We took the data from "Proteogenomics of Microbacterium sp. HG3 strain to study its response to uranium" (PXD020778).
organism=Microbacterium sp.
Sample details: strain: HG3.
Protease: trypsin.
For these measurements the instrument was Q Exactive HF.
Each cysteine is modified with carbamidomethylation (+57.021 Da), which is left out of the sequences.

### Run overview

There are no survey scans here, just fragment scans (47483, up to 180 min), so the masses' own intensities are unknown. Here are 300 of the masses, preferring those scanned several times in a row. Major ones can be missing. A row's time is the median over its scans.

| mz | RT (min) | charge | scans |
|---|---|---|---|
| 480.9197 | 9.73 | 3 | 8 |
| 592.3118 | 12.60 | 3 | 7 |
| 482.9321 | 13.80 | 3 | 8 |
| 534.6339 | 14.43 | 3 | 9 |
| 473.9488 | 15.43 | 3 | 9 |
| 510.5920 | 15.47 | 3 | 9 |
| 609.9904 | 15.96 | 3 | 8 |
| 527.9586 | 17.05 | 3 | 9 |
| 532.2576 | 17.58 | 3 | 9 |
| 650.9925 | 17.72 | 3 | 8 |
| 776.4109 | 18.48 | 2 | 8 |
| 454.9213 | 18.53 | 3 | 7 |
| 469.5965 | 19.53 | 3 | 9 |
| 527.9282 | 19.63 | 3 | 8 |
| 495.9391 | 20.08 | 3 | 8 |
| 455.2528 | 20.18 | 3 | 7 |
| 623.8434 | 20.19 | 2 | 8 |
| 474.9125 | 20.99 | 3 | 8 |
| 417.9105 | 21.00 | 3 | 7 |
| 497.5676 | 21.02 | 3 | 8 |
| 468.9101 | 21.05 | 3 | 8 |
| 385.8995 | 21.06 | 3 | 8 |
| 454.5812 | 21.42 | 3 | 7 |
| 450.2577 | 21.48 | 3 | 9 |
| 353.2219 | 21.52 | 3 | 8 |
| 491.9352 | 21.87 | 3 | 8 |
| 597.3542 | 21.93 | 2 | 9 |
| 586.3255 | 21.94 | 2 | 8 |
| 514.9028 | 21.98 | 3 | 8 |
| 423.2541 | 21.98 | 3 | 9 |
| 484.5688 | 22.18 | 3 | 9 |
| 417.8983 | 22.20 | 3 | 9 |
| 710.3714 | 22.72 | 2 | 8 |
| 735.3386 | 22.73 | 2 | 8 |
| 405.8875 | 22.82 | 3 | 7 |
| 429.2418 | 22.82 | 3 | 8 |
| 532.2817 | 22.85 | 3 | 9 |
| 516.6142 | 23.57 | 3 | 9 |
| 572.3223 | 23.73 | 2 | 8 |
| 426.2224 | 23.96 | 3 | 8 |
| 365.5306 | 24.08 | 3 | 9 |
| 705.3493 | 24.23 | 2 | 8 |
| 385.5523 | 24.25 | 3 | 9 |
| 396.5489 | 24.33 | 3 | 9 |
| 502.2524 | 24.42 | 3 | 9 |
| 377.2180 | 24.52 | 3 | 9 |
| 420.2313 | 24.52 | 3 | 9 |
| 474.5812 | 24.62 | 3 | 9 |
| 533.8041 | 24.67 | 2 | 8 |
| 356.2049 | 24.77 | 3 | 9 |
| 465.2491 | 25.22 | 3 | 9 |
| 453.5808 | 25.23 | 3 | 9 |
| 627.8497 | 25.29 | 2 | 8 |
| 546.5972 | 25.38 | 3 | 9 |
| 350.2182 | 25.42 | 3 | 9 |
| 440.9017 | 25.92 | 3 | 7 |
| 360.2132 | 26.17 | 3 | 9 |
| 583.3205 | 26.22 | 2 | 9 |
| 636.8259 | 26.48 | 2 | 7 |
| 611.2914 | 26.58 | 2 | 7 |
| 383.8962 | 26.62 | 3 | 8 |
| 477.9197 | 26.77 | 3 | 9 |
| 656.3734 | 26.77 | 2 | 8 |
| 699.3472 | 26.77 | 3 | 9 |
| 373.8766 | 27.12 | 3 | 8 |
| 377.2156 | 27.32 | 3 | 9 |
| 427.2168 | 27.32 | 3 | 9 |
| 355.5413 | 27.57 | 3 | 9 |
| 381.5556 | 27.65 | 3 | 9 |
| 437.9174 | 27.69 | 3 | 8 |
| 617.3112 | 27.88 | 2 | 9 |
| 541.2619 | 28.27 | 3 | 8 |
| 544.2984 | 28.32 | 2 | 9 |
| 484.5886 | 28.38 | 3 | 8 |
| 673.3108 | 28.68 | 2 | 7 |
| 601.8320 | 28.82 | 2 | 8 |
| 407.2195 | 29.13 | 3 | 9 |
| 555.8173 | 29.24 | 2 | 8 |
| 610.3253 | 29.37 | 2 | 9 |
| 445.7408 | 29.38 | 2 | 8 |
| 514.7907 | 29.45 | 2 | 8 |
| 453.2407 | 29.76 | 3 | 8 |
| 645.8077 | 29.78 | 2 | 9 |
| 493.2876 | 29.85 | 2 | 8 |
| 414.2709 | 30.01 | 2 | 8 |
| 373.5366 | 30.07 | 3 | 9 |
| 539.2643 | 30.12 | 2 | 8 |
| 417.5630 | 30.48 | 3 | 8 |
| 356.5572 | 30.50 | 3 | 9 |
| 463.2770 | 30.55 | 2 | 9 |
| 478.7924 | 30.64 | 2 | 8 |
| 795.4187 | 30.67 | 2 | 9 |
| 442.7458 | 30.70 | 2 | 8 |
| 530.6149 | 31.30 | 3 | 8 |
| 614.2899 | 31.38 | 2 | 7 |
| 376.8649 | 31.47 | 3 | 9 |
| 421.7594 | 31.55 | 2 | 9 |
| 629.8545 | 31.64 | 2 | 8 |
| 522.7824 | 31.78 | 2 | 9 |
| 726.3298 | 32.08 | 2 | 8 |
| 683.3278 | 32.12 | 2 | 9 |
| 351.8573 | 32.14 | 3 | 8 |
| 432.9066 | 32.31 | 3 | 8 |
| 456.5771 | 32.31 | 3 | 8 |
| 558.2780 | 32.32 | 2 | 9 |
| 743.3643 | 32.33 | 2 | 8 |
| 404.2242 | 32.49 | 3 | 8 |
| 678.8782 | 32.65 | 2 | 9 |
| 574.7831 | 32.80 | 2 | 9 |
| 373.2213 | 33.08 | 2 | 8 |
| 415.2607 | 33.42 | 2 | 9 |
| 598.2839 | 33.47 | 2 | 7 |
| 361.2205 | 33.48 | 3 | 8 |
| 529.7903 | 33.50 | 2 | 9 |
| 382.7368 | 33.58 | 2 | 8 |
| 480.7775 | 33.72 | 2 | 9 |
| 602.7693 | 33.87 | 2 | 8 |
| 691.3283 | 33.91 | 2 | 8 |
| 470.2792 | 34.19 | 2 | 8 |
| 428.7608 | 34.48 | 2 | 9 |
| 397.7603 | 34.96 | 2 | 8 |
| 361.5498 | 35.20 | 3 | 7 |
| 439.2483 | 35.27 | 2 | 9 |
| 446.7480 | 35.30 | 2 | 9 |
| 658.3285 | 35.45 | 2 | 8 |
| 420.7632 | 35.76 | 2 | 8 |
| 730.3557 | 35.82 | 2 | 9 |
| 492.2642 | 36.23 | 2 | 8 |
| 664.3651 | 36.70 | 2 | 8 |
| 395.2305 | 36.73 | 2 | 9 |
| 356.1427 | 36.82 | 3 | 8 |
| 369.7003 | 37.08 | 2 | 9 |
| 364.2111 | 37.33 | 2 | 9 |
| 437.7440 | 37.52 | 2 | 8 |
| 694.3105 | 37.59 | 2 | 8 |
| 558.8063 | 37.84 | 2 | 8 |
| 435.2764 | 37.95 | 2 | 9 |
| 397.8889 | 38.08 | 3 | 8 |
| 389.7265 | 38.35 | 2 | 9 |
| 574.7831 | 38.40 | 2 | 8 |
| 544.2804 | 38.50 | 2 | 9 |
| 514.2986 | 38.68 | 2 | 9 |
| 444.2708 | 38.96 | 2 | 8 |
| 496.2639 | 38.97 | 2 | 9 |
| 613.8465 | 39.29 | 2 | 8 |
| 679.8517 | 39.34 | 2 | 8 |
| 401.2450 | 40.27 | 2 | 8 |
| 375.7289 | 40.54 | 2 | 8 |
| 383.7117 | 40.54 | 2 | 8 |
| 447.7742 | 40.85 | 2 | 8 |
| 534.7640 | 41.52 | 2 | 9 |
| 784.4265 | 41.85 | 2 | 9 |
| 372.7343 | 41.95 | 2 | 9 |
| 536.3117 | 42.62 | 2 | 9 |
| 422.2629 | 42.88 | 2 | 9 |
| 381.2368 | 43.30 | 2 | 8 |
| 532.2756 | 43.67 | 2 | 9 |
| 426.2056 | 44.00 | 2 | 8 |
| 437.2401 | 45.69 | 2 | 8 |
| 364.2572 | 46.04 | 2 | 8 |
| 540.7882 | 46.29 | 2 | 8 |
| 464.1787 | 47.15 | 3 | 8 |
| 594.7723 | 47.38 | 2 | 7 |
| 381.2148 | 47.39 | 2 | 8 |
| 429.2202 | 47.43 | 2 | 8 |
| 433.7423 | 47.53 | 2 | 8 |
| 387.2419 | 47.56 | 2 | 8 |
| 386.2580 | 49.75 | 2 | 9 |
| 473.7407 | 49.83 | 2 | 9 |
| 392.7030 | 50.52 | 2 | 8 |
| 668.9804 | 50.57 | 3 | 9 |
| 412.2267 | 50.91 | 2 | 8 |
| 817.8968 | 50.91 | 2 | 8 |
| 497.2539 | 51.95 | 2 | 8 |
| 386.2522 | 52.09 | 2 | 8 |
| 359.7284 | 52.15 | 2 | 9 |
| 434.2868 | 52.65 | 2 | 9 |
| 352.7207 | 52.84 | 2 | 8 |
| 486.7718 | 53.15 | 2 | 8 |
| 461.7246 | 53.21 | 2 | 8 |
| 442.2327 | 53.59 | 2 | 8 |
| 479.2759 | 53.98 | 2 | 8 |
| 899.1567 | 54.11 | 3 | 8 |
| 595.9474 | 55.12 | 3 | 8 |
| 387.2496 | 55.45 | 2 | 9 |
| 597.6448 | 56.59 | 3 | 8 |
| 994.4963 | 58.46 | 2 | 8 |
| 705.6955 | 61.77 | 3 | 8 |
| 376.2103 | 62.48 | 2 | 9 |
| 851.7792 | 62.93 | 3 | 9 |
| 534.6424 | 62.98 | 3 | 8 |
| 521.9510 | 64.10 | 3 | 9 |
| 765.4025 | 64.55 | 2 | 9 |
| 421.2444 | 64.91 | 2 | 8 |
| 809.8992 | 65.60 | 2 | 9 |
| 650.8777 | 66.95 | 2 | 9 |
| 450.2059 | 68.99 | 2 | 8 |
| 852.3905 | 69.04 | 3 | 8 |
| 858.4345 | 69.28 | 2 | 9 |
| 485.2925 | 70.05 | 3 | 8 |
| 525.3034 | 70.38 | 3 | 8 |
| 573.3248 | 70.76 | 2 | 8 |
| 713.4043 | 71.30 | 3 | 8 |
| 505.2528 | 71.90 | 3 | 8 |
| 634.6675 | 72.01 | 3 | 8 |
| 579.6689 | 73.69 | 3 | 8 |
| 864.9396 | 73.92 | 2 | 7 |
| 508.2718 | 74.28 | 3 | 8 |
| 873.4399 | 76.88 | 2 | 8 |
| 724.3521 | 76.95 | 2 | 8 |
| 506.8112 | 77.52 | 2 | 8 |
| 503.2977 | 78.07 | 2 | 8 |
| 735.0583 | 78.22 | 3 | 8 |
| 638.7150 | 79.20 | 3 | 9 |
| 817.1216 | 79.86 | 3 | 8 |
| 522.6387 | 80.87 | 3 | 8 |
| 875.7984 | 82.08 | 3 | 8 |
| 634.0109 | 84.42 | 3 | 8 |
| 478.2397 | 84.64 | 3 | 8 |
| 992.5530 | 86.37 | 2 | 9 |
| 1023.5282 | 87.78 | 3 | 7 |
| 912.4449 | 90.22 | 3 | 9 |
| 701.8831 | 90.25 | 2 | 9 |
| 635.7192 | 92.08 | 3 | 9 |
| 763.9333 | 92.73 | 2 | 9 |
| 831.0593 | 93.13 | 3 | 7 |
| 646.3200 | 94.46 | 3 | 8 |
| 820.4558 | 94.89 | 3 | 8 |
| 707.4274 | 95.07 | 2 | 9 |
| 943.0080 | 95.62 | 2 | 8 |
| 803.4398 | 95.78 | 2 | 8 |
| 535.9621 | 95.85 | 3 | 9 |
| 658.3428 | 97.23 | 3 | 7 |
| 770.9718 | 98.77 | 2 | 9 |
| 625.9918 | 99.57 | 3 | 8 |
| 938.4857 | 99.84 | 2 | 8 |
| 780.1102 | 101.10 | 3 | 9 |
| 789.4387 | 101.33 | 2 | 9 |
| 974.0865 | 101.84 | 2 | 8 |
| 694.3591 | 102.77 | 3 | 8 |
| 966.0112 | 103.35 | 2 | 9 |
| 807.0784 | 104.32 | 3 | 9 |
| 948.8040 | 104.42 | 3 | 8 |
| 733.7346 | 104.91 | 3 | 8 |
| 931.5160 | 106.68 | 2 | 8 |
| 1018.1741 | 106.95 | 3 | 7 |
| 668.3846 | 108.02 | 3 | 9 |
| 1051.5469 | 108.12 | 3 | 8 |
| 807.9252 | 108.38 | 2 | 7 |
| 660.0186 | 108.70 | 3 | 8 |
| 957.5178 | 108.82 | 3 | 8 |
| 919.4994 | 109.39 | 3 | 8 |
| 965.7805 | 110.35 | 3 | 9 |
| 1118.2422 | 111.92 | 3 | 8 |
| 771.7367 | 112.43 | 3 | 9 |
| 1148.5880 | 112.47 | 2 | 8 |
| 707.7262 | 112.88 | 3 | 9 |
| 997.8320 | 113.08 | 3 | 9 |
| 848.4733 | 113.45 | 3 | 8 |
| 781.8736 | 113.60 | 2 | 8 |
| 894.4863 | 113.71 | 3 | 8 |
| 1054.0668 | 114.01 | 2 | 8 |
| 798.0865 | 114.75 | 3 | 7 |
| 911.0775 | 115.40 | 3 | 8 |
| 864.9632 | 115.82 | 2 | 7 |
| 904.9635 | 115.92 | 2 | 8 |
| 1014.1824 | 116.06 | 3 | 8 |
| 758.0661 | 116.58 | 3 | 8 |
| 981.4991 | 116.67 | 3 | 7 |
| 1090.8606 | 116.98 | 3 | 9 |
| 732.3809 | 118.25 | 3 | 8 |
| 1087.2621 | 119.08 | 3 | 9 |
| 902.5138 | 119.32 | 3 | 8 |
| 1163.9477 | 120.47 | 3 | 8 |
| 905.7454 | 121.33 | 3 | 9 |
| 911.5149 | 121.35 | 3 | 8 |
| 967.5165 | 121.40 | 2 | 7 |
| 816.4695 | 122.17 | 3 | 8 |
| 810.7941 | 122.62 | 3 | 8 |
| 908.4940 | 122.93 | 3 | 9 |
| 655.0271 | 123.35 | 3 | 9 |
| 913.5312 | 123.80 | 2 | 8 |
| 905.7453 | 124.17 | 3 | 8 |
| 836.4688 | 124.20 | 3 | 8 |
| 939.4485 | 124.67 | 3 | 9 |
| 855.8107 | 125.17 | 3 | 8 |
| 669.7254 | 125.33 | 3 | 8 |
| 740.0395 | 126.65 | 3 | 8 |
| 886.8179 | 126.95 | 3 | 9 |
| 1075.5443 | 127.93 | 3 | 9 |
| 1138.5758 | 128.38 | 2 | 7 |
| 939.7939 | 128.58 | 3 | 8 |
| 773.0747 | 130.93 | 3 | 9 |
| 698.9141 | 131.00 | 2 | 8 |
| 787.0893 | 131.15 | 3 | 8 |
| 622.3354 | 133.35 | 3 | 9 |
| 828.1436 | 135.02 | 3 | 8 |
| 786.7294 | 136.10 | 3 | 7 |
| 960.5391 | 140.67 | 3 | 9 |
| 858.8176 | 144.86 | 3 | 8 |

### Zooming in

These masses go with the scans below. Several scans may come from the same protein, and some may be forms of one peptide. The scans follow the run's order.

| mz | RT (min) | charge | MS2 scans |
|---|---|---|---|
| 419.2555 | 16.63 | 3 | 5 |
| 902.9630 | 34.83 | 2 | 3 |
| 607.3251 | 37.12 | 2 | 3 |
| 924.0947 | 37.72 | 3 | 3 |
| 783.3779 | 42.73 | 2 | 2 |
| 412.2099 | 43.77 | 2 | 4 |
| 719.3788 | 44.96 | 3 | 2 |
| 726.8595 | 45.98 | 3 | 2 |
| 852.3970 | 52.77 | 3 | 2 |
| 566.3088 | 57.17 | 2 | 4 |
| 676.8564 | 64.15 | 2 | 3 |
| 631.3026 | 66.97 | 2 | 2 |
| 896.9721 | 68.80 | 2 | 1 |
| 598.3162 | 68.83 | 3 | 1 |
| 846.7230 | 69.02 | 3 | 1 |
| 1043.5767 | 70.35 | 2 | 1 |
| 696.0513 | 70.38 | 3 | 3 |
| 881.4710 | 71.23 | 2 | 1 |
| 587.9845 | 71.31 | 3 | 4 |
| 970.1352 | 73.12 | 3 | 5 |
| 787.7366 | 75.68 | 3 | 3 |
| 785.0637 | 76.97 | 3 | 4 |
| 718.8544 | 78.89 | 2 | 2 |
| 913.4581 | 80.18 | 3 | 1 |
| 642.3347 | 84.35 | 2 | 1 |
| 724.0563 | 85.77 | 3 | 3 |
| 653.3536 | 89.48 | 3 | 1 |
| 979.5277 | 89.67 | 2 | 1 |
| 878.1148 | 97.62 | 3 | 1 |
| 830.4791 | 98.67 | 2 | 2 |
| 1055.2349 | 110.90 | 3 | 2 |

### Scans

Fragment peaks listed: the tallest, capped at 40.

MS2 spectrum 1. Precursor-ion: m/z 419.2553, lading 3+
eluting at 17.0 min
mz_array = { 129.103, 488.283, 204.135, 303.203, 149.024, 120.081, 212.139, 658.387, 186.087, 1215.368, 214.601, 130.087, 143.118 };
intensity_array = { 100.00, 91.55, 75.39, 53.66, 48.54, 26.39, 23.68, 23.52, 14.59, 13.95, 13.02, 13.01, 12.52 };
Possible sequences:
1. KKPPFGIGQVGK [90%]
From: Glycine--tRNA ligase (NMQ05_16380, A0ACD4B4R8, Microbacterium maritypicum)
Fragment assignments:
* 204.14 = y2 +GK
* 303.20 = y3 +V
* 488.28 = y5 +GQ
* 658.39 = y7 +GI
* 129.10 = b2^2 +KK
* 130.09 = y1-17
* 186.09 = GQ internal
* 120.08 = immonium F

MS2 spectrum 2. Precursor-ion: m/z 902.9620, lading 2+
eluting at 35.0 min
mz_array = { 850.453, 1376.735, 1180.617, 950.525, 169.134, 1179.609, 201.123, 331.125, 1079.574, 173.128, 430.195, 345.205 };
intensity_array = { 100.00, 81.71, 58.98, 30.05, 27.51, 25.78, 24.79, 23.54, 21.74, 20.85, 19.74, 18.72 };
Possible sequences:
1. VTNDPVTEVPTTTTTTK [90%]
Fragment assignments:
* 850.45 = y8
* 1179.61 = y11 +TEV
* 201.12 = b2 +VT
* 430.20 = b4 +ND
* 173.13 = a2
* 331.13 = TND internal

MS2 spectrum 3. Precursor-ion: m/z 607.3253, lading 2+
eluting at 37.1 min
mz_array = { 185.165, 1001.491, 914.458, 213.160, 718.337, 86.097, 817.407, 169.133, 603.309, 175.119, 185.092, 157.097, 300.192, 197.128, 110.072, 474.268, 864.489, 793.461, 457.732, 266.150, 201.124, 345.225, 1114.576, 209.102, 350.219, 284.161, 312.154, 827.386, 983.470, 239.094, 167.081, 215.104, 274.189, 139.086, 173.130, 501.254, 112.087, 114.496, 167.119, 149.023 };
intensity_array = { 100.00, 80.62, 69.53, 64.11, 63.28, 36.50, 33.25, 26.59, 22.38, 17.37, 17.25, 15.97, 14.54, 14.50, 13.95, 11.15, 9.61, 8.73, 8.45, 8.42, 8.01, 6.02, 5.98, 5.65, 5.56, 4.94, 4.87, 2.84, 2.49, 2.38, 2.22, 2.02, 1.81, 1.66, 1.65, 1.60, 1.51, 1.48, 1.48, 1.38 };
Possible sequences:
1. VLSPVDEEAVR [99%]
Fragment assignments:
* 175.12 = y1 +R
* 274.19 = y2 +V
* 345.23 = y3 +A
* 474.27 = y4 +E
* 603.31 = y5 +E
* 718.34 = y6 +D
* 817.41 = y7 +V
* 914.46 = y8 +P
* 457.73 = y8^2
* 1001.49 = y9 +S
* 501.25 = y9^2
* 1114.58 = y10 +L
* 213.16 = b2 +VL
* 300.19 = b3 +S
* 185.17 = a2
* 157.10 = SP-28 internal
* 167.08 = SP-18 internal
* 169.13 = PV-28 internal
* 173.13 = LS-28 internal
* 185.09 = SP internal
* 197.13 = PV internal
* 201.12 = LS internal
* 215.10 = VD internal
* 266.15 = SPV-18 internal
* 284.16 = SPV internal
* 312.15 = PVD internal
* 86.10 = immonium L/I
* 112.09 = immonium R-17

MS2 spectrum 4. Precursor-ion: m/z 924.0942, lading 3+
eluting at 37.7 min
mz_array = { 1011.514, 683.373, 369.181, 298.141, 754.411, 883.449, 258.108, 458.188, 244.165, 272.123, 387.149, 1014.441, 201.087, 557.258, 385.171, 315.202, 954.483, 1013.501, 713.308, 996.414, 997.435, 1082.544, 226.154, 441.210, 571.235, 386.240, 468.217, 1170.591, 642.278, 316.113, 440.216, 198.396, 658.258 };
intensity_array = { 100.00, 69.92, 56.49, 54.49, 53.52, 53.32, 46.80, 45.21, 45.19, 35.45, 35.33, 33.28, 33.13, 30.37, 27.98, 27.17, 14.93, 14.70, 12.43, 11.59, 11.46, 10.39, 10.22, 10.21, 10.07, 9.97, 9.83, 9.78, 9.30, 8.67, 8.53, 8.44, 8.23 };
Possible sequences: not identified

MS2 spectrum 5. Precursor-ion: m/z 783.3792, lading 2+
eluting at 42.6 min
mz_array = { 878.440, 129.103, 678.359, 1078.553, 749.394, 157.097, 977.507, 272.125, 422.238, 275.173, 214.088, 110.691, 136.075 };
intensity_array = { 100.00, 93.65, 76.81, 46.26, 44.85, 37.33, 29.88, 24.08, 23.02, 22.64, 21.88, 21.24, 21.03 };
Possible sequences:
1. GVDSETVEAGQAFGAK [99%]
Fragment assignments:
* 275.17 = y3 +GAK
* 422.24 = y4 +F
* 678.36 = y7 +GQA
* 749.39 = y8 +A
* 878.44 = y9 +E
* 977.51 = y10 +V
* 1078.55 = y11 +T
* 157.10 = b2 +GV
* 272.13 = b3 +D
* 129.10 = a2

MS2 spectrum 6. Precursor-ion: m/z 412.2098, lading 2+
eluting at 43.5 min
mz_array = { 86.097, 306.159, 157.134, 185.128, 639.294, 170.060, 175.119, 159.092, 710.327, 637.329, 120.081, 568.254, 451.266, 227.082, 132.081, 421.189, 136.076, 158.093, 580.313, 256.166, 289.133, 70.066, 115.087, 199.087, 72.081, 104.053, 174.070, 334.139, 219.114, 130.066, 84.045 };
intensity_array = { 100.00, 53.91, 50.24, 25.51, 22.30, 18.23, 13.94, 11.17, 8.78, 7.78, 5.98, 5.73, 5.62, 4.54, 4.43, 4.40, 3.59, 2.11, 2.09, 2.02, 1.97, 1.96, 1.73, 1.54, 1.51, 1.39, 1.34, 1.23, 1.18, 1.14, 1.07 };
Possible sequences:
1. LAAFDMR [99%]
From: Phosphoglycerate dehydrogenase (serA, A0ACD4B1K4, Microbacterium maritypicum)
Fragment assignments:
* 175.12 = y1 +R
* 306.16 = y2 +M
* 421.19 = y3 +D
* 568.25 = y4 +F
* 639.29 = y5 +A
* 710.33 = y6 +A
* 185.13 = b2 +LA
* 256.17 = b3 +A
* 158.09 = y1-17
* 289.13 = y2-17
* 157.13 = a2
* 219.11 = AF internal
* 334.14 = AFD internal
* 86.10 = immonium L/I
* 104.05 = immonium M
* 120.08 = immonium F

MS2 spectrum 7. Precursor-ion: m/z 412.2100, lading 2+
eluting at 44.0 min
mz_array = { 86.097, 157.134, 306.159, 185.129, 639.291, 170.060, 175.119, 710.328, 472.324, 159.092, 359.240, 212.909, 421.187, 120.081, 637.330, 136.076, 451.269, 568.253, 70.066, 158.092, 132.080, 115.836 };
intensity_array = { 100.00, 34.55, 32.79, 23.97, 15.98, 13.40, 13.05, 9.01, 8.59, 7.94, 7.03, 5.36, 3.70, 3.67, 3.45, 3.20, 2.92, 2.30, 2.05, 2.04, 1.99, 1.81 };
Same precursor as scan 6. The peaks in common include scan 6's b2, y1, y2, y3, y4, y5 and y6.
Possible sequences:
1. LAAFDMR [99%]
From: Phosphoglycerate dehydrogenase (serA, A0ACD4B1K4, Microbacterium maritypicum)
Fragment assignments:
* 175.12 = y1 +R
* 306.16 = y2 +M
* 421.19 = y3 +D
* 568.25 = y4 +F
* 639.29 = y5 +A
* 710.33 = y6 +A
* 185.13 = b2 +LA
* 158.09 = y1-17
* 157.13 = a2
* 86.10 = immonium L/I
* 120.08 = immonium F

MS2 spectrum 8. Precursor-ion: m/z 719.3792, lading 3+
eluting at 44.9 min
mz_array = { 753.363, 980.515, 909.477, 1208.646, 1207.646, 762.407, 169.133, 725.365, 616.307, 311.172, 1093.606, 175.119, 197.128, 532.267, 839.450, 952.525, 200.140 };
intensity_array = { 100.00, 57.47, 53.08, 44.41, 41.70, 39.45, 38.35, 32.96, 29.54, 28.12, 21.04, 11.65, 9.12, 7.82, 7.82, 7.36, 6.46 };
Possible sequences:
1. DRVTSGHPVNLAFGTNTTLR [90%]
Fragment assignments:
* 175.12 = y1 +R
* 762.41 = y7
* 909.48 = y8 +F
* 980.52 = y9 +A
* 1093.61 = y10 +L
* 1207.65 = y11 +N
* 616.31 = b6
* 753.36 = b7 +H
* 532.27 = b10^2 +PVN
* 725.37 = a7
* 169.13 = PV-28 internal
* 197.13 = PV internal
* 311.17 = PVN internal
* 1208.65 = y11+i

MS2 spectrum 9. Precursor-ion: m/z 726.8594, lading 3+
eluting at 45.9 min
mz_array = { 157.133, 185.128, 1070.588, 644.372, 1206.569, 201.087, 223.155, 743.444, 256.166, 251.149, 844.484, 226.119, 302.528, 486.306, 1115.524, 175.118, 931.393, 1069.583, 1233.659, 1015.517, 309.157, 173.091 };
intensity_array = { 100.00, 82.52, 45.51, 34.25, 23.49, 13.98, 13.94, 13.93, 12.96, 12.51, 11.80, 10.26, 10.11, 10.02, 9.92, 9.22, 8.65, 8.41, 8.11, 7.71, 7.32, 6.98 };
Possible sequences: no peptide assigned

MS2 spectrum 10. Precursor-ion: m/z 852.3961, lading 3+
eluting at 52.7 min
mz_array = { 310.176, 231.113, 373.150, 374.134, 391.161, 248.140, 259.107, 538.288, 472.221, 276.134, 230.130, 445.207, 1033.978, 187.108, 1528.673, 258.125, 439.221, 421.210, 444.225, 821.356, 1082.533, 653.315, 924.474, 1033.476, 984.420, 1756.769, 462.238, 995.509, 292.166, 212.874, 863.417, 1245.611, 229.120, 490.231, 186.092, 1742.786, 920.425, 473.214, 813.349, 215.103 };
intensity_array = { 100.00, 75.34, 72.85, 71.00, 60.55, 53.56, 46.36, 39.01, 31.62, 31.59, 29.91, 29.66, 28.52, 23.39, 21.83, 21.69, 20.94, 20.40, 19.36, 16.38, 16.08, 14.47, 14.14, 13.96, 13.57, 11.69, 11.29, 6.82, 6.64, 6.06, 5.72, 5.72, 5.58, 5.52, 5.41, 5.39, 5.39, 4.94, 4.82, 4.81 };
Possible sequences:
1. QFDVPEDDRAHYSAGTIDVEYK [99%]
From: Glycine--tRNA ligase (NMQ05_16380, A0ACD4B4R8, Microbacterium maritypicum)
Fragment assignments:
* 310.18 = y2 +YK
* 439.22 = y3 +E
* 538.29 = y4 +V
* 653.32 = y5 +D
* 924.47 = y8 +GTI
* 995.51 = y9 +A
* 1082.53 = y10 +S
* 1245.61 = y11 +Y
* 920.43 = y16^2
* 1033.48 = y18^2 +PE
* 276.13 = b2 +QF
* 391.16 = b3 +D
* 490.23 = b4 +V
* 292.17 = y2-18
* 421.21 = y3-18
* 258.13 = b2-18
* 259.11 = b2-17
* 373.15 = b3-18
* 374.13 = b3-17
* 472.22 = b4-18
* 813.35 = b7-18
* 248.14 = a2
* 462.24 = a4
* 187.11 = DV-28 internal
* 215.10 = DV internal
* 229.12 = ID internal
* 1033.98 = y18^2+i

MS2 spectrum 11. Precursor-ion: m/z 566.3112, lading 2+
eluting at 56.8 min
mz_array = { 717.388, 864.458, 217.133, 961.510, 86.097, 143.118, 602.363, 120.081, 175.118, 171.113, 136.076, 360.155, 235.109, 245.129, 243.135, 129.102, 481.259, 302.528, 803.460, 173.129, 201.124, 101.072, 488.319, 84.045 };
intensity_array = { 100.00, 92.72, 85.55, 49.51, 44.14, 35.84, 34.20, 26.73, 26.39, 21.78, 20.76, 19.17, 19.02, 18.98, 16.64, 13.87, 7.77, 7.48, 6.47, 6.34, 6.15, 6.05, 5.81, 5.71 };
Possible sequences:
1. VAPFDNTLVR [99%]
From: ABC transporter substrate-binding protein (F6W70_17080, A0AAD3WZU6, Microbacterium maritypicum)
Fragment assignments:
* 175.12 = y1 +R
* 488.32 = y4 +TLV
* 602.36 = y5 +N
* 717.39 = y6 +D
* 864.46 = y7 +F
* 961.51 = y8 +P
* 481.26 = y8^2
* 171.11 = b2 +VA
* 143.12 = a2
* 217.13 = PF-28 internal
* 245.13 = PF internal
* 360.16 = PFD internal
* 86.10 = immonium L/I
* 120.08 = immonium F

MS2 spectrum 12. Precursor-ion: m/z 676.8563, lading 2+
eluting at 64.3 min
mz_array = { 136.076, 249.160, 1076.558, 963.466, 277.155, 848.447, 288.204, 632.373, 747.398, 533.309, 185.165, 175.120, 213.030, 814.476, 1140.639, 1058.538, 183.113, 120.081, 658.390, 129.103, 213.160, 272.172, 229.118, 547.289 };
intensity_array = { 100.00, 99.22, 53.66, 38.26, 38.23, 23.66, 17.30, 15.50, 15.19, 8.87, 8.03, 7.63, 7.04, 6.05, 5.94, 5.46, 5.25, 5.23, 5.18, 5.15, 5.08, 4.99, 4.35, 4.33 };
Possible sequences:
1. YLLDTDVTTVGR [99%]
From: FHA domain-containing protein (NMQ05_07060, A0ACD4B9E2, Microbacterium maritypicum)
Fragment assignments:
* 175.12 = y1 +R
* 533.31 = y5
* 632.37 = y6 +V
* 747.40 = y7 +D
* 848.45 = y8 +T
* 963.47 = y9 +D
* 1076.56 = y10 +L
* 277.16 = b2 +YL
* 1058.54 = y10-18
* 249.16 = a2
* 229.12 = LD internal
* 136.08 = immonium Y

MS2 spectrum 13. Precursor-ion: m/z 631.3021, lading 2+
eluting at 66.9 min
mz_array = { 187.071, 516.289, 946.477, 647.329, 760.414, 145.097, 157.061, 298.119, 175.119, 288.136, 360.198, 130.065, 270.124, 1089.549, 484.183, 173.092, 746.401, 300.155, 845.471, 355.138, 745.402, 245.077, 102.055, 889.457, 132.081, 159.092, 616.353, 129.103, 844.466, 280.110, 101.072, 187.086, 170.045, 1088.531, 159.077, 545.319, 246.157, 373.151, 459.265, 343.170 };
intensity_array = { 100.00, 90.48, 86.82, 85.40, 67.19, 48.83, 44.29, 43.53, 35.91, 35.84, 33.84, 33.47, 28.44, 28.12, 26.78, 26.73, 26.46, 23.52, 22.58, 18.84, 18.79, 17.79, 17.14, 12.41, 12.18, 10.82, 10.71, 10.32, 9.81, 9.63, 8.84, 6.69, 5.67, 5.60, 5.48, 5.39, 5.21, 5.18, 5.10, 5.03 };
Possible sequences:
1. EWGELMGVANR [99%]
From: Glycine--tRNA ligase (NMQ05_16380, A0ACD4B4R8, Microbacterium maritypicum)
Fragment assignments:
* 175.12 = y1 +R
* 360.20 = y3 +AN
* 459.27 = y4 +V
* 516.29 = y5 +G
* 647.33 = y6 +M
* 760.41 = y7 +L
* 889.46 = y8 +E
* 946.48 = y9 +G
* 373.15 = b3 +EWG
* 343.17 = y3-17
* 298.12 = b2-18
* 355.14 = b3-18
* 484.18 = b4-18
* 102.06 = a1
* 288.14 = a2
* 159.08 = GE-28 internal
* 187.07 = GE internal
* 300.16 = GEL internal
* 159.09 = immonium W
Likely co-fragmented peptide: TADEVEAWIAR [z=2] - b2 173.09, y2 246.16, y4 545.32, y5 616.35, y6 745.40, y7 844.47, y9 1088.53

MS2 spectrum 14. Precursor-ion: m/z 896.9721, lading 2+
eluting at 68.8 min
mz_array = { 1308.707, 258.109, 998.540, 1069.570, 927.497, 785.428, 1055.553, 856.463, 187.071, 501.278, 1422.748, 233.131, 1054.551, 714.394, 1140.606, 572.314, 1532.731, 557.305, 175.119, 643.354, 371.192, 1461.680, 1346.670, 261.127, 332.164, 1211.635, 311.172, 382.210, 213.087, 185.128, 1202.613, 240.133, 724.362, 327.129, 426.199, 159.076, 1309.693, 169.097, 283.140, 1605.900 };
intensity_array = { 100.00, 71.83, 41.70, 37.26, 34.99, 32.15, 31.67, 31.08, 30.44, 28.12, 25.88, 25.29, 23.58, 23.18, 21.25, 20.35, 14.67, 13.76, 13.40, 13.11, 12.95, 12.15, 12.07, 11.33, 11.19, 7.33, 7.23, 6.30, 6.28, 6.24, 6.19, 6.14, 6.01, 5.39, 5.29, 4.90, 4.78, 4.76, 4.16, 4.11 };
Possible sequences:
1. DAALNPAAAAAAAAAAPASAR [99%]
Fragment assignments:
* 175.12 = y1 +R
* 501.28 = y5
* 572.31 = y6 +A
* 643.35 = y7 +A
* 714.39 = y8 +A
* 785.43 = y9 +A
* 856.46 = y10 +A
* 927.50 = y11 +A
* 998.54 = y12 +A
* 1069.57 = y13 +A
* 1140.61 = y14 +A
* 1211.64 = y15 +A
* 1308.71 = y16 +P
* 1422.75 = y17 +N
* 187.07 = b2 +DA
* 258.11 = b3 +A
* 371.19 = b4 +L
* 724.36 = b8
* 159.08 = a2
* 169.10 = PA internal
* 185.13 = AL internal
* 240.13 = PAA internal
* 283.14 = NPA internal
* 311.17 = PAAA internal
* 382.21 = PAAAA internal

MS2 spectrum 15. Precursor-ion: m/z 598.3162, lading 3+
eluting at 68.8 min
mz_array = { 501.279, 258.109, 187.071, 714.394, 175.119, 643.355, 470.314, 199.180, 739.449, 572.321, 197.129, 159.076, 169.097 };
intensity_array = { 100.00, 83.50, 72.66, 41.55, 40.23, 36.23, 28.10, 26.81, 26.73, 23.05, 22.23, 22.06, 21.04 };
The same neutral mass as scan 14, at another charge and at about the same time. The peaks in common include scan 14's b2, b3, y1, y5, y6, y7 and y8.
Possible sequences:
1. DAALNPAAAAAAAAAAPASAR [90%]
Fragment assignments:
* 175.12 = y1 +R
* 501.28 = y5
* 572.32 = y6 +A
* 643.36 = y7 +A
* 714.39 = y8 +A
* 187.07 = b2 +DA
* 258.11 = b3 +A
* 159.08 = a2
* 169.10 = PA internal

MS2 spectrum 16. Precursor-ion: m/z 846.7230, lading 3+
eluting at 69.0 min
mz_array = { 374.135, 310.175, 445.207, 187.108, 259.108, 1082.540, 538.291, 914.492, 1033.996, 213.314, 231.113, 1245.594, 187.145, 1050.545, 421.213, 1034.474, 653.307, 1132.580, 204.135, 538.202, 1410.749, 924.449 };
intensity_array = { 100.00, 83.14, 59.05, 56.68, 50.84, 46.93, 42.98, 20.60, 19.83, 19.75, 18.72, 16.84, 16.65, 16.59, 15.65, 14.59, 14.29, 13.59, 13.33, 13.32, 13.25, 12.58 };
Against scan 10, this peptide measures about 17.02 Da lighter. Shared peaks include scan 10's y2, y4, y5, y10 and y11. Shifted by that mass: that scan's b2 to 259.11, b3 to 374.14.
Possible sequences:
1. (pyro)-QFDVPEDDRAHYSAGTIDVEYK [90%]
From: Glycine--tRNA ligase (NMQ05_16380, A0ACD4B4R8, Microbacterium maritypicum)
Fragment assignments:
* 310.18 = y2 +YK
* 538.29 = y4 +VE
* 653.31 = y5 +D
* 1082.54 = y10
* 1245.59 = y11 +Y
* 259.11 = b2 +(pyro)-QF
* 374.14 = b3 +D
* 421.21 = y3-18
* 231.11 = a2

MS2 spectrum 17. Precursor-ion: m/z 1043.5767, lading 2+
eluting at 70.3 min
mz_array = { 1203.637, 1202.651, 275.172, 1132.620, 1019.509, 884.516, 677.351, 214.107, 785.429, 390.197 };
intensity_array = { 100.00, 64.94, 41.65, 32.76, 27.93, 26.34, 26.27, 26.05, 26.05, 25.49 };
Possible sequences:
1. KLTAEELVALNVQSTVDQK [90%]
From: Glycine/betaine ABC transporter permease (MLI01_00620, A0A4Y4B4G6, Microbacterium maritypicum)
Fragment assignments:
* 275.17 = y2 +QK
* 390.20 = y3 +D
* 677.35 = y6 +STV
* 1202.65 = y11
* 785.43 = b7
* 884.52 = b8 +V

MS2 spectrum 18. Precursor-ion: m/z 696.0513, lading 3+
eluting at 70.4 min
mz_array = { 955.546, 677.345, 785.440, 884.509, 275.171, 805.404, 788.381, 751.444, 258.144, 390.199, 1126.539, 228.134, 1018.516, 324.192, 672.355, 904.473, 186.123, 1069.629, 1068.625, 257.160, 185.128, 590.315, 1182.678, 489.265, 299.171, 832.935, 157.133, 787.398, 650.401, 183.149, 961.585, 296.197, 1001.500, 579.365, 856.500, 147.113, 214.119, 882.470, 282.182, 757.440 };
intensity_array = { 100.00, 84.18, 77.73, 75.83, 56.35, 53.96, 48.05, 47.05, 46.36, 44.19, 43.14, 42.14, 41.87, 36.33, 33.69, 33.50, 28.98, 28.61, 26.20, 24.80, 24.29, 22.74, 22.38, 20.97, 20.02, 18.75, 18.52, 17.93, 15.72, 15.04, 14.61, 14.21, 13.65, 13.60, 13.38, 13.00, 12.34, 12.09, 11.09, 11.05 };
The same neutral mass as scan 17, in a different charge state and at about the same time. Recurring here: scan 17's b7, b8, y2, y3 and y6.
Possible sequences:
1. KLTAEELVALNVQSTVDQK [99%]
From: Glycine/betaine ABC transporter permease (MLI01_00620, A0A4Y4B4G6, Microbacterium maritypicum)
Fragment assignments:
* 147.11 = y1 +K
* 275.17 = y2 +Q
* 390.20 = y3 +D
* 489.27 = y4 +V
* 590.32 = y5 +T
* 677.35 = y6 +S
* 805.40 = y7 +Q
* 904.47 = y8 +V
* 1018.52 = y9 +N
* 672.36 = b6
* 785.44 = b7 +L
* 884.51 = b8 +V
* 955.55 = b9 +A
* 1068.63 = b10 +L
* 1182.68 = b11 +N
* 257.16 = y2-18
* 258.14 = y2-17
* 787.40 = y7-18
* 788.38 = y7-17
* 757.44 = a7
* 157.13 = AL-28 internal
* 185.13 = AL internal
* 186.12 = NV-28 internal
* 214.12 = NV internal
* 228.13 = LN internal
* 299.17 = ALN internal
* 1069.63 = b10+i

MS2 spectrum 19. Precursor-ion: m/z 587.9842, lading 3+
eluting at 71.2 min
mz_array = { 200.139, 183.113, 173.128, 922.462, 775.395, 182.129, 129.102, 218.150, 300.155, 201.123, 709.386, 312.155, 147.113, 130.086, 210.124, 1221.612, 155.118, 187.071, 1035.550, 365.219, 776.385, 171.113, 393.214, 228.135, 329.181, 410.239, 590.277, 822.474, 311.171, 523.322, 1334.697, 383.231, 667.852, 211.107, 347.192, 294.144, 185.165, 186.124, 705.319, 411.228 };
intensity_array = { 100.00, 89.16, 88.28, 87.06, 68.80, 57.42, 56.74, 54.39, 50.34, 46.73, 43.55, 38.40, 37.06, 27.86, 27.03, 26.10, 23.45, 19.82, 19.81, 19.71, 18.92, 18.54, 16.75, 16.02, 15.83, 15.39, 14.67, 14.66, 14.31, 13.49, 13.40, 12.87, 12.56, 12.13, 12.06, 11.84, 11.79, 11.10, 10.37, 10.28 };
Possible sequences:
1. QVTVLGEIFGKQDEAK [99%]
Fragment assignments:
* 147.11 = y1 +K
* 218.15 = y2 +A
* 347.19 = y3 +E
* 590.28 = y5 +QD
* 775.40 = y7 +GK
* 922.46 = y8 +F
* 1035.55 = y9 +I
* 1221.61 = y11 +GE
* 1334.70 = y12 +L
* 667.85 = y12^2
* 228.14 = b2 +QV
* 329.18 = b3 +T
* 129.10 = y1-18
* 130.09 = y1-17
* 201.12 = y2-17
* 210.12 = b2-18
* 211.11 = b2-17
* 311.17 = b3-18
* 312.16 = b3-17
* 410.24 = b4-18
* 411.23 = b4-17
* 523.32 = b5-18
* 709.39 = b7-18
* 822.47 = b8-18
* 200.14 = a2
* 171.11 = LG internal
* 186.12 = GK internal
* 187.07 = GE internal
* 300.16 = LGE internal

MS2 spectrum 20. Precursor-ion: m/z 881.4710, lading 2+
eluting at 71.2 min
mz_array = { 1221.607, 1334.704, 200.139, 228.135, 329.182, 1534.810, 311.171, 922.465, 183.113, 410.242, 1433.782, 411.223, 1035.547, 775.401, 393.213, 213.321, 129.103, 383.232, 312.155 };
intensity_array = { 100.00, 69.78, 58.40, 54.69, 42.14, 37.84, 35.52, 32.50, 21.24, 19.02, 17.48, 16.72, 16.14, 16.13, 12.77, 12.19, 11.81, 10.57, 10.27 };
Same neutral mass as scan 19, in a different charge state and at about the same time. Shared peaks include scan 19's b2, b3, y7, y8, y9, y11 and y12.
Possible sequences:
1. QVTVLGEIFGKQDEAK [90%]
Fragment assignments:
* 775.40 = y7
* 922.47 = y8 +F
* 1035.55 = y9 +I
* 1221.61 = y11 +GE
* 1334.70 = y12 +L
* 1433.78 = y13 +V
* 1534.81 = y14 +T
* 228.14 = b2 +QV
* 329.18 = b3 +T
* 129.10 = y1-18
* 311.17 = b3-18
* 312.16 = b3-17
* 410.24 = b4-18
* 411.22 = b4-17
* 200.14 = a2

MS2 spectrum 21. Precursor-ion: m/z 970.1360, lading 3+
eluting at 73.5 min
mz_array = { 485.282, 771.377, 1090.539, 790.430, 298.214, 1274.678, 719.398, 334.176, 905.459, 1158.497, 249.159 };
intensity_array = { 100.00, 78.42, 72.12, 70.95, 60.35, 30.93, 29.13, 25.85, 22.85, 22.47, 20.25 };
Possible sequences:
1. VVVFDGTGYAGYYNQAINADAPHPAAAR [90%]
From: ABC transporter substrate-binding protein (MLI01_20680, A0A4Y4BBC4, Microbacterium maritypicum)
Fragment assignments:
* 485.28 = y5
* 719.40 = y7 +PH
* 790.43 = y8 +A
* 905.46 = y9 +D
* 1090.54 = y11 +NA
* 1274.68 = y13 +AI
* 298.21 = b3 +VVV

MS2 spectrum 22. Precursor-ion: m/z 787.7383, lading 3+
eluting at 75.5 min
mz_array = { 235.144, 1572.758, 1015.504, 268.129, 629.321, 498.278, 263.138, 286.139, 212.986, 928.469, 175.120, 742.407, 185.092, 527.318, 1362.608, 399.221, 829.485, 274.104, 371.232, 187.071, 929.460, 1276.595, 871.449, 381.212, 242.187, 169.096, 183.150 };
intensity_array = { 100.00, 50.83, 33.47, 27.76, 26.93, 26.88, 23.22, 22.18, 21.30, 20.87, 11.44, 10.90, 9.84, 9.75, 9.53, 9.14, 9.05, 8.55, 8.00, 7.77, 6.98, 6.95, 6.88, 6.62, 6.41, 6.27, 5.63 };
Possible sequences:
1. VYPSTLKPISEMSGELMSHVR [99%]
Fragment assignments:
* 175.12 = y1 +R
* 498.28 = y4 +SHV
* 629.32 = y5 +M
* 742.41 = y6 +L
* 871.45 = y7 +E
* 928.47 = y8 +G
* 1015.50 = y9 +S
* 1362.61 = y12 +SEM
* 1572.76 = y14 +PI
* 263.14 = b2 +VY
* 235.14 = a2
* 185.09 = PS internal
* 187.07 = GE internal
* 242.19 = LK internal
* 268.13 = PST-18 internal
* 274.10 = SGE internal
* 286.14 = PST internal
* 527.32 = PSTLK internal

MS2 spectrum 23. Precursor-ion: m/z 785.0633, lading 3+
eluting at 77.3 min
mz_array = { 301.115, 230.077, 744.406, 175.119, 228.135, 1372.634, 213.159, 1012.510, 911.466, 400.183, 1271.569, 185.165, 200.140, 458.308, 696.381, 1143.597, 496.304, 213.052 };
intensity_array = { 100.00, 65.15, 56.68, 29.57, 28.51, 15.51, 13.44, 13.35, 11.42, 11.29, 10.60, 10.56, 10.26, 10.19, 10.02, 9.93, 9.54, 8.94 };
Possible sequences:
1. NDAVLNILGATSGDTGSAAEHALR [90%]
Fragment assignments:
* 175.12 = y1 +R
* 496.30 = y4 +HAL
* 696.38 = y6 +AE
* 911.47 = y9 +GSA
* 1012.51 = y10 +T
* 1372.63 = y14
* 230.08 = b2 +ND
* 301.12 = b3 +A
* 400.18 = b4 +V
* 213.05 = b2-17
* 185.17 = VL-28 internal
* 200.14 = LN-28 internal
* 213.16 = VL internal
* 228.14 = LN internal

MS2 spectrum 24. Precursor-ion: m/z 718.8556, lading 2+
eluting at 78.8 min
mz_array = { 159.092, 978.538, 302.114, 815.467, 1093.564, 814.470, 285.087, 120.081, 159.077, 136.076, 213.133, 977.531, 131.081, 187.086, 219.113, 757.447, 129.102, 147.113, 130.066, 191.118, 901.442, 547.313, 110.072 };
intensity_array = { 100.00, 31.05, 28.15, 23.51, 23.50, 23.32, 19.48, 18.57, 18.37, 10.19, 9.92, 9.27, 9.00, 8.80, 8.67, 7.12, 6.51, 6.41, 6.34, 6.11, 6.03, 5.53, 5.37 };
Possible sequences:
1. SAWDYGPLGTELK [99%]
From: Glycine--tRNA ligase (NMQ05_16380, A0ACD4B4R8, Microbacterium maritypicum)
Fragment assignments:
* 147.11 = y1 +K
* 547.31 = y5
* 757.45 = y7 +PL
* 814.47 = y8 +G
* 977.53 = y9 +Y
* 159.08 = b2 +SA
* 129.10 = y1-18
* 131.08 = a2
* 302.11 = WD internal
* 136.08 = immonium Y
* 159.09 = immonium W
* 815.47 = y8+i

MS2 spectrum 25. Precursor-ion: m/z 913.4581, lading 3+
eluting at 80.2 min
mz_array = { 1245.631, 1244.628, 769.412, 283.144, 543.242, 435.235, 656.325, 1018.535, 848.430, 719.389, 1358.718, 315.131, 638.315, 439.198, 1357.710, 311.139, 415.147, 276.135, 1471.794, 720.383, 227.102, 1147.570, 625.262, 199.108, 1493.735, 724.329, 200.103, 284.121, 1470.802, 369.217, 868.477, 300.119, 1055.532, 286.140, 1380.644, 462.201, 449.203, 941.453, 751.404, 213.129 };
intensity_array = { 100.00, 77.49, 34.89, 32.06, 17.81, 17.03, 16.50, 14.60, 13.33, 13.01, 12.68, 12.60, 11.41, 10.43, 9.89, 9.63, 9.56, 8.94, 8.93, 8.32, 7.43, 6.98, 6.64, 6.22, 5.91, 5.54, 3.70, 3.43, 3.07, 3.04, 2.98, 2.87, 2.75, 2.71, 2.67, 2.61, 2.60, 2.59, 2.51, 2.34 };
Possible sequences: none found
Seems to contain ions of: YFQADVPSDDKLIPEGIEGQVPYR [z=3] - b2 311.14, y3 435.24, b3 439.20, b5 625.26, y6 719.39, b6 724.33, y7 848.43, y9 1018.54, y10 1147.57, y11 1244.63, y12 1357.71, y13 1470.80

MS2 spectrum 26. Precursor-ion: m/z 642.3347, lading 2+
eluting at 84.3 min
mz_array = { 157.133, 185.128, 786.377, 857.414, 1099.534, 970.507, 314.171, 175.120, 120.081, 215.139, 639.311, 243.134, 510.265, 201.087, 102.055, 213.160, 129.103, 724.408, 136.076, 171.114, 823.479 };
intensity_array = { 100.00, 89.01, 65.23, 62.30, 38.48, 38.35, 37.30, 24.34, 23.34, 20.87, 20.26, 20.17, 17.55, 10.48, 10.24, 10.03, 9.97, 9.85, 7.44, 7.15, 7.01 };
Possible sequences:
1. ALELAFETFSR [99%]
From: Flagellar motor switch protein FliM (NMQ05_04945, A0ACD4B8P3, Microbacterium maritypicum)
Fragment assignments:
* 175.12 = y1 +R
* 510.27 = y4 +TFS
* 639.31 = y5 +E
* 786.38 = y6 +F
* 857.41 = y7 +A
* 970.51 = y8 +L
* 1099.53 = y9 +E
* 185.13 = b2 +AL
* 314.17 = b3 +E
* 157.13 = a2
* 215.14 = LE-28 internal
* 243.13 = LE internal
* 102.06 = immonium E
* 120.08 = immonium F

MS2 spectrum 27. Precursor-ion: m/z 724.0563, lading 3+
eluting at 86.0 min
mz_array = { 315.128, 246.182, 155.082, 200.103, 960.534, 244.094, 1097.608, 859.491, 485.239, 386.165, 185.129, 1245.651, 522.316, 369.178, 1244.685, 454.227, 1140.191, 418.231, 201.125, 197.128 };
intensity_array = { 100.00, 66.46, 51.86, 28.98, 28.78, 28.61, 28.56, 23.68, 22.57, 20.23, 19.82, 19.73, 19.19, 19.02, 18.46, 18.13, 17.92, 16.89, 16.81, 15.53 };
Possible sequences:
1. AGADAVLAASVFHTGALTVGDVK [90%]
From: Imidazole glycerol phosphate synthase subunit HisF (hisF, A0ACD4BB62, Microbacterium maritypicum)
Fragment assignments:
* 246.18 = y2 +VK
* 418.23 = y4 +GD
* 859.49 = y9
* 960.53 = y10 +T
* 1097.61 = y11 +H
* 1244.69 = y12 +F
* 200.10 = b3 +AGA
* 315.13 = b4 +D
* 386.17 = b5 +A
* 485.24 = b6 +V
* 185.13 = LA internal
* 201.13 = TV internal
* 244.09 = GAD internal

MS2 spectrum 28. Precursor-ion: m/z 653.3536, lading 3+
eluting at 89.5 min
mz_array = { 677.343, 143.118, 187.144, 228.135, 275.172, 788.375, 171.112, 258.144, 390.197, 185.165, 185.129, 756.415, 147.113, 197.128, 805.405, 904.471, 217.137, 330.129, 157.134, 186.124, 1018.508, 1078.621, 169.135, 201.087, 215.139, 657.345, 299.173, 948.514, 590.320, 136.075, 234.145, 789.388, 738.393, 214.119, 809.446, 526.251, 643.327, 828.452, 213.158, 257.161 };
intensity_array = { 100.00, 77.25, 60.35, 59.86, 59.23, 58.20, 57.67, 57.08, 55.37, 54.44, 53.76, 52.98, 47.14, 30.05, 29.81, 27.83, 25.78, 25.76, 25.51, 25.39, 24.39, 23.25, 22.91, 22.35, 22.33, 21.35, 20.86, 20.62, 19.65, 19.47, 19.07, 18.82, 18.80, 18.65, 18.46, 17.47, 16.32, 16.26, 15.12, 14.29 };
Against scan 18, the neutral mass is about 128.09 Da lighter. The peaks in common include that scan's y1, y2, y3, y5, y6, y7, y8 and y9. Shifted by that mass: scan 18's b7 to 657.35 (b6 here), b8 to 756.42 (b7 here).
Possible sequences:
1. LTAEELVALNVQSTVDQK [99%]
From: Glycine/betaine ABC transporter permease (MLI01_00620, A0A4Y4B4G6, Microbacterium maritypicum)
Fragment assignments:
* 147.11 = y1 +K
* 275.17 = y2 +Q
* 390.20 = y3 +D
* 590.32 = y5 +TV
* 677.34 = y6 +S
* 805.41 = y7 +Q
* 904.47 = y8 +V
* 1018.51 = y9 +N
* 215.14 = b2 +LT
* 657.35 = b6
* 756.42 = b7 +V
* 257.16 = y2-18
* 258.14 = y2-17
* 788.38 = y7-17
* 197.13 = b2-18
* 526.25 = b5-18
* 809.45 = b8-18
* 187.14 = a2
* 143.12 = VA-28 internal
* 157.13 = AL-28 internal
* 171.11 = VA internal
* 185.13 = AL internal
* 185.17 = LV-28 internal
* 186.12 = NV-28 internal
* 201.09 = AE internal
* 213.16 = LV internal
* 214.12 = NV internal
* 228.14 = LN internal
* 299.17 = ALN internal
* 330.13 = AEE internal

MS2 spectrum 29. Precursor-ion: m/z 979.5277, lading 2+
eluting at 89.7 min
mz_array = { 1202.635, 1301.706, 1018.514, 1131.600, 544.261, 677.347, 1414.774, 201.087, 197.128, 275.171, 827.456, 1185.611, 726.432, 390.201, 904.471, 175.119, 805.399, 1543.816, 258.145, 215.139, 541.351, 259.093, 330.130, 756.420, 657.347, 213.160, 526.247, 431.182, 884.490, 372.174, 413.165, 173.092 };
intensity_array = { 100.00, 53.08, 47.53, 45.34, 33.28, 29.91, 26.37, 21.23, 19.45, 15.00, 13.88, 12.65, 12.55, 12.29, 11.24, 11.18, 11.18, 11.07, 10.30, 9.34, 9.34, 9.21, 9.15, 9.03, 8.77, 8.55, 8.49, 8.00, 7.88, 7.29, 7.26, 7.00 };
Same neutral mass as scan 28, at another charge and at about the same time. Recurring here: that scan's b6, b7, y2, y3, y6, y7, y8 and y9.
Possible sequences:
1. LTAEELVALNVQSTVDQK [99%]
From: Glycine/betaine ABC transporter permease (MLI01_00620, A0A4Y4B4G6, Microbacterium maritypicum)
Fragment assignments:
* 275.17 = y2 +QK
* 390.20 = y3 +D
* 677.35 = y6 +STV
* 805.40 = y7 +Q
* 904.47 = y8 +V
* 1018.51 = y9 +N
* 1131.60 = y10 +L
* 1202.64 = y11 +A
* 1301.71 = y12 +V
* 1414.77 = y13 +L
* 1543.82 = y14 +E
* 215.14 = b2 +LT
* 544.26 = b5 +AEE
* 657.35 = b6 +L
* 756.42 = b7 +V
* 827.46 = b8 +A
* 258.15 = y2-17
* 1185.61 = y11-17
* 197.13 = b2-18
* 526.25 = b5-18
* 173.09 = TA internal
* 201.09 = AE internal
* 213.16 = LV internal
* 259.09 = EE internal
* 330.13 = AEE internal
* 372.17 = EEL internal

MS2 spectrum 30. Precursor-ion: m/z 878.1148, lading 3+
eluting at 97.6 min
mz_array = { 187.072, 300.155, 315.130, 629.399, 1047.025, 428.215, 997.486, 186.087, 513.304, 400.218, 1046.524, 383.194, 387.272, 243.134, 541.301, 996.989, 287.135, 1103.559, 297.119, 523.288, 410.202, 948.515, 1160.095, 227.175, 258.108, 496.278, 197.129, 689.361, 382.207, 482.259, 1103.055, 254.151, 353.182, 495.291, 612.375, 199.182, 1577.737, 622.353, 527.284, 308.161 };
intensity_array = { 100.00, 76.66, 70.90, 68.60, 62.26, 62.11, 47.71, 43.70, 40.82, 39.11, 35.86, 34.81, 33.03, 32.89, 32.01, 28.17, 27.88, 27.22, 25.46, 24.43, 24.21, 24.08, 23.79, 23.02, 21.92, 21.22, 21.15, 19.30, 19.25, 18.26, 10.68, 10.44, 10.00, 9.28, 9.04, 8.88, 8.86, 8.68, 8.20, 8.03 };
Possible sequences:
1. GAGELLVNSIDADGTRDGFDLELVR [90%]
From: Imidazole glycerol phosphate synthase subunit HisF (hisF, A0ACD4BB62, Microbacterium maritypicum)
Fragment assignments:
* 387.27 = y3 +LVR
* 629.40 = y5 +LE
* 948.52 = y8 +GFD
* 689.36 = y12^2
* 996.99 = y18^2
* 1046.52 = y19^2 +V
* 1103.06 = y20^2 +L
* 186.09 = b3 +GAG
* 315.13 = b4 +E
* 428.22 = b5 +L
* 541.30 = b6 +L
* 612.38 = y5-17
* 297.12 = b4-18
* 410.20 = b5-18
* 523.29 = b6-18
* 622.35 = b7-18
* 287.14 = a4
* 400.22 = a5
* 513.30 = a6
* 187.07 = GE internal
* 199.18 = LL-28 internal
* 227.18 = LL internal
* 243.13 = EL internal
* 258.11 = AGE internal
* 300.16 = GEL internal
* 997.49 = y18^2+i
* 1047.03 = y19^2+i
* 1103.56 = y20^2+i

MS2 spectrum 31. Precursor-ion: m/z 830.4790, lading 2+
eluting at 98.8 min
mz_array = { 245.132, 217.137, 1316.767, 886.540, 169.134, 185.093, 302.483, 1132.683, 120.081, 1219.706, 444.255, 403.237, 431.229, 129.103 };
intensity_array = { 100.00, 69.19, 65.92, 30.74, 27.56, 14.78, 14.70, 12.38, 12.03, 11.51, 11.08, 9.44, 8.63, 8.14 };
Possible sequences:
1. IMVPSFVNQGIITLK [90%]
Fragment assignments:
* 886.54 = y8
* 1132.68 = y10 +FV
* 1219.71 = y11 +S
* 1316.77 = y12 +P
* 245.13 = b2 +IM
* 129.10 = y1-18
* 217.14 = a2
* 185.09 = PS internal
* 431.23 = VPSF internal
* 120.08 = immonium F

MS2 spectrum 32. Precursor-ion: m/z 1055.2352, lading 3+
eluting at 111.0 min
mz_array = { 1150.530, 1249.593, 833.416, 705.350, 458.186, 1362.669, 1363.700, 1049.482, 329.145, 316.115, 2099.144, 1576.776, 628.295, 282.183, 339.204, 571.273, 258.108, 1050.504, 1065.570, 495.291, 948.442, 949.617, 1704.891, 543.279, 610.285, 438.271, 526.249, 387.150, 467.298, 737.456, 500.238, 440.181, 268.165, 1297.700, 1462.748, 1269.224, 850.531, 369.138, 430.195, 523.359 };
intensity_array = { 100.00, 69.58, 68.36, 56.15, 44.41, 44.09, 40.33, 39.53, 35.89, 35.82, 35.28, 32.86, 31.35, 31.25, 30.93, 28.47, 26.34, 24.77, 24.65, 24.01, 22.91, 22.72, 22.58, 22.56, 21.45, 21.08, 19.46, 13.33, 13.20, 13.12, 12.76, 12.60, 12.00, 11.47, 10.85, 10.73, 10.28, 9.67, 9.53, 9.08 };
Possible sequences:
1. AAGEELGPLAGVPLAIKDVLVTTDQPTTSGSR [90%]
Fragment assignments:
* 705.35 = y7
* 833.42 = y8 +Q
* 948.44 = y9 +D
* 1049.48 = y10 +T
* 1150.53 = y11 +T
* 1249.59 = y12 +V
* 1362.67 = y13 +L
* 1576.78 = y15 +DV
* 1704.89 = y16 +K
* 2099.14 = y20
* 329.15 = b4
* 458.19 = b5 +E
* 571.27 = b6 +L
* 628.30 = b7 +G
* 1065.57 = b12
* 440.18 = b5-18
* 610.29 = b7-18
* 430.20 = a5
* 543.28 = a6
* 258.11 = AGE internal
* 268.17 = LGP internal
* 282.18 = PLA internal
* 316.12 = GEE internal
* 339.20 = GPLA internal
* 387.15 = AGEE internal
* 438.27 = PLAGV internal
* 523.36 = PLAIK internal

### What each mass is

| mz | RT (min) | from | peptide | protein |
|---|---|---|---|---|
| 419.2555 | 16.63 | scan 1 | KKPPFGIGQVGK | Glycine--tRNA ligase (A0ACD4B4R8) |
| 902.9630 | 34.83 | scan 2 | VTNDPVTEVPTTTTTTK | - |
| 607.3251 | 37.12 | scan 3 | VLSPVDEEAVR | - |
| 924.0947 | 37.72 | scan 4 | no label | - |
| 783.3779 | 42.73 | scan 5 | GVDSETVEAGQAFGAK | - |
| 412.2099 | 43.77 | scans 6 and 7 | LAAFDMR | serA |
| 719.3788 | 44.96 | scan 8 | DRVTSGHPVNLAFGTNTTLR | - |
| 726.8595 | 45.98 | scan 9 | no label | - |
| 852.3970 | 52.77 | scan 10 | QFDVPEDDRAHYSAGTIDVEYK | Glycine--tRNA ligase (A0ACD4B4R8) |
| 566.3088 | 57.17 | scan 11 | VAPFDNTLVR | ABC transporter substrate-binding protein (A0AAD3WZU6) |
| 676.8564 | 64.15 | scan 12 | YLLDTDVTTVGR | FHA domain-containing protein (A0ACD4B9E2) |
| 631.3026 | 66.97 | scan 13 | EWGELMGVANR | Glycine--tRNA ligase (A0ACD4B4R8) |
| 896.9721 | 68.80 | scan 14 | DAALNPAAAAAAAAAAPASAR | - |
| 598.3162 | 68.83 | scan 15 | DAALNPAAAAAAAAAAPASAR | - |
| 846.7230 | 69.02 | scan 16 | (pyro)-QFDVPEDDRAHYSAGTIDVEYK | Glycine--tRNA ligase (A0ACD4B4R8) |
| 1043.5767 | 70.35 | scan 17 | KLTAEELVALNVQSTVDQK | Glycine/betaine ABC transporter permease (A0A4Y4B4G6) |
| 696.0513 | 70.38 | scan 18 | KLTAEELVALNVQSTVDQK | Glycine/betaine ABC transporter permease (A0A4Y4B4G6) |
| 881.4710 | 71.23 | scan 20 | QVTVLGEIFGKQDEAK | - |
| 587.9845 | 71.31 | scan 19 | QVTVLGEIFGKQDEAK | - |
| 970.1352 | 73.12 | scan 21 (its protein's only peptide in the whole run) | VVVFDGTGYAGYYNQAINADAPHPAAAR | ABC transporter substrate-binding protein (A0A4Y4BBC4) (rests on one peptide) |
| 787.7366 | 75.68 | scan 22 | VYPSTLKPISEMSGELMSHVR | - |
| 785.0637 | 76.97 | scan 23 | NDAVLNILGATSGDTGSAAEHALR | - |
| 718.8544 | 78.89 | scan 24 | SAWDYGPLGTELK | Glycine--tRNA ligase (A0ACD4B4R8) |
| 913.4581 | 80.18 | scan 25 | no label | - |
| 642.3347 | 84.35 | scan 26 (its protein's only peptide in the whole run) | ALELAFETFSR | Flagellar motor switch protein FliM (A0ACD4B8P3) (rests on one peptide) |
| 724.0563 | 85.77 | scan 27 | AGADAVLAASVFHTGALTVGDVK | hisF |
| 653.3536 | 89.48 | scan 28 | LTAEELVALNVQSTVDQK | Glycine/betaine ABC transporter permease (A0A4Y4B4G6) |
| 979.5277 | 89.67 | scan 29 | LTAEELVALNVQSTVDQK | Glycine/betaine ABC transporter permease (A0A4Y4B4G6) |
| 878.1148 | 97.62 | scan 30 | GAGELLVNSIDADGTRDGFDLELVR | hisF |
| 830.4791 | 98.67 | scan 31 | IMVPSFVNQGIITLK | - |
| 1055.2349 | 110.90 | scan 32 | AAGEELGPLAGVPLAIKDVLVTTDQPTTSGSR | - |

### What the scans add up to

- Scans 1, 10, 13, 16 and 24: 4 peptides of Glycine--tRNA ligase (NMQ05_16380, A0ACD4B4R8, Microbacterium maritypicum). These scans cover residues 32-44, 181-192, 251-272 and 279-289 of its 461 residues.
- Scans 17, 18, 28 and 29: 2 peptides of Glycine/betaine ABC transporter permease (MLI01_00620, A0A4Y4B4G6, Microbacterium maritypicum). These scans cover residues 270-288 of its 304 residues.
- Scans 27 and 30: 2 peptides of Imidazole glycerol phosphate synthase subunit HisF (hisF, A0ACD4BB62, Microbacterium maritypicum). These scans cover residues 168-192 and 220-242 of its 253 residues.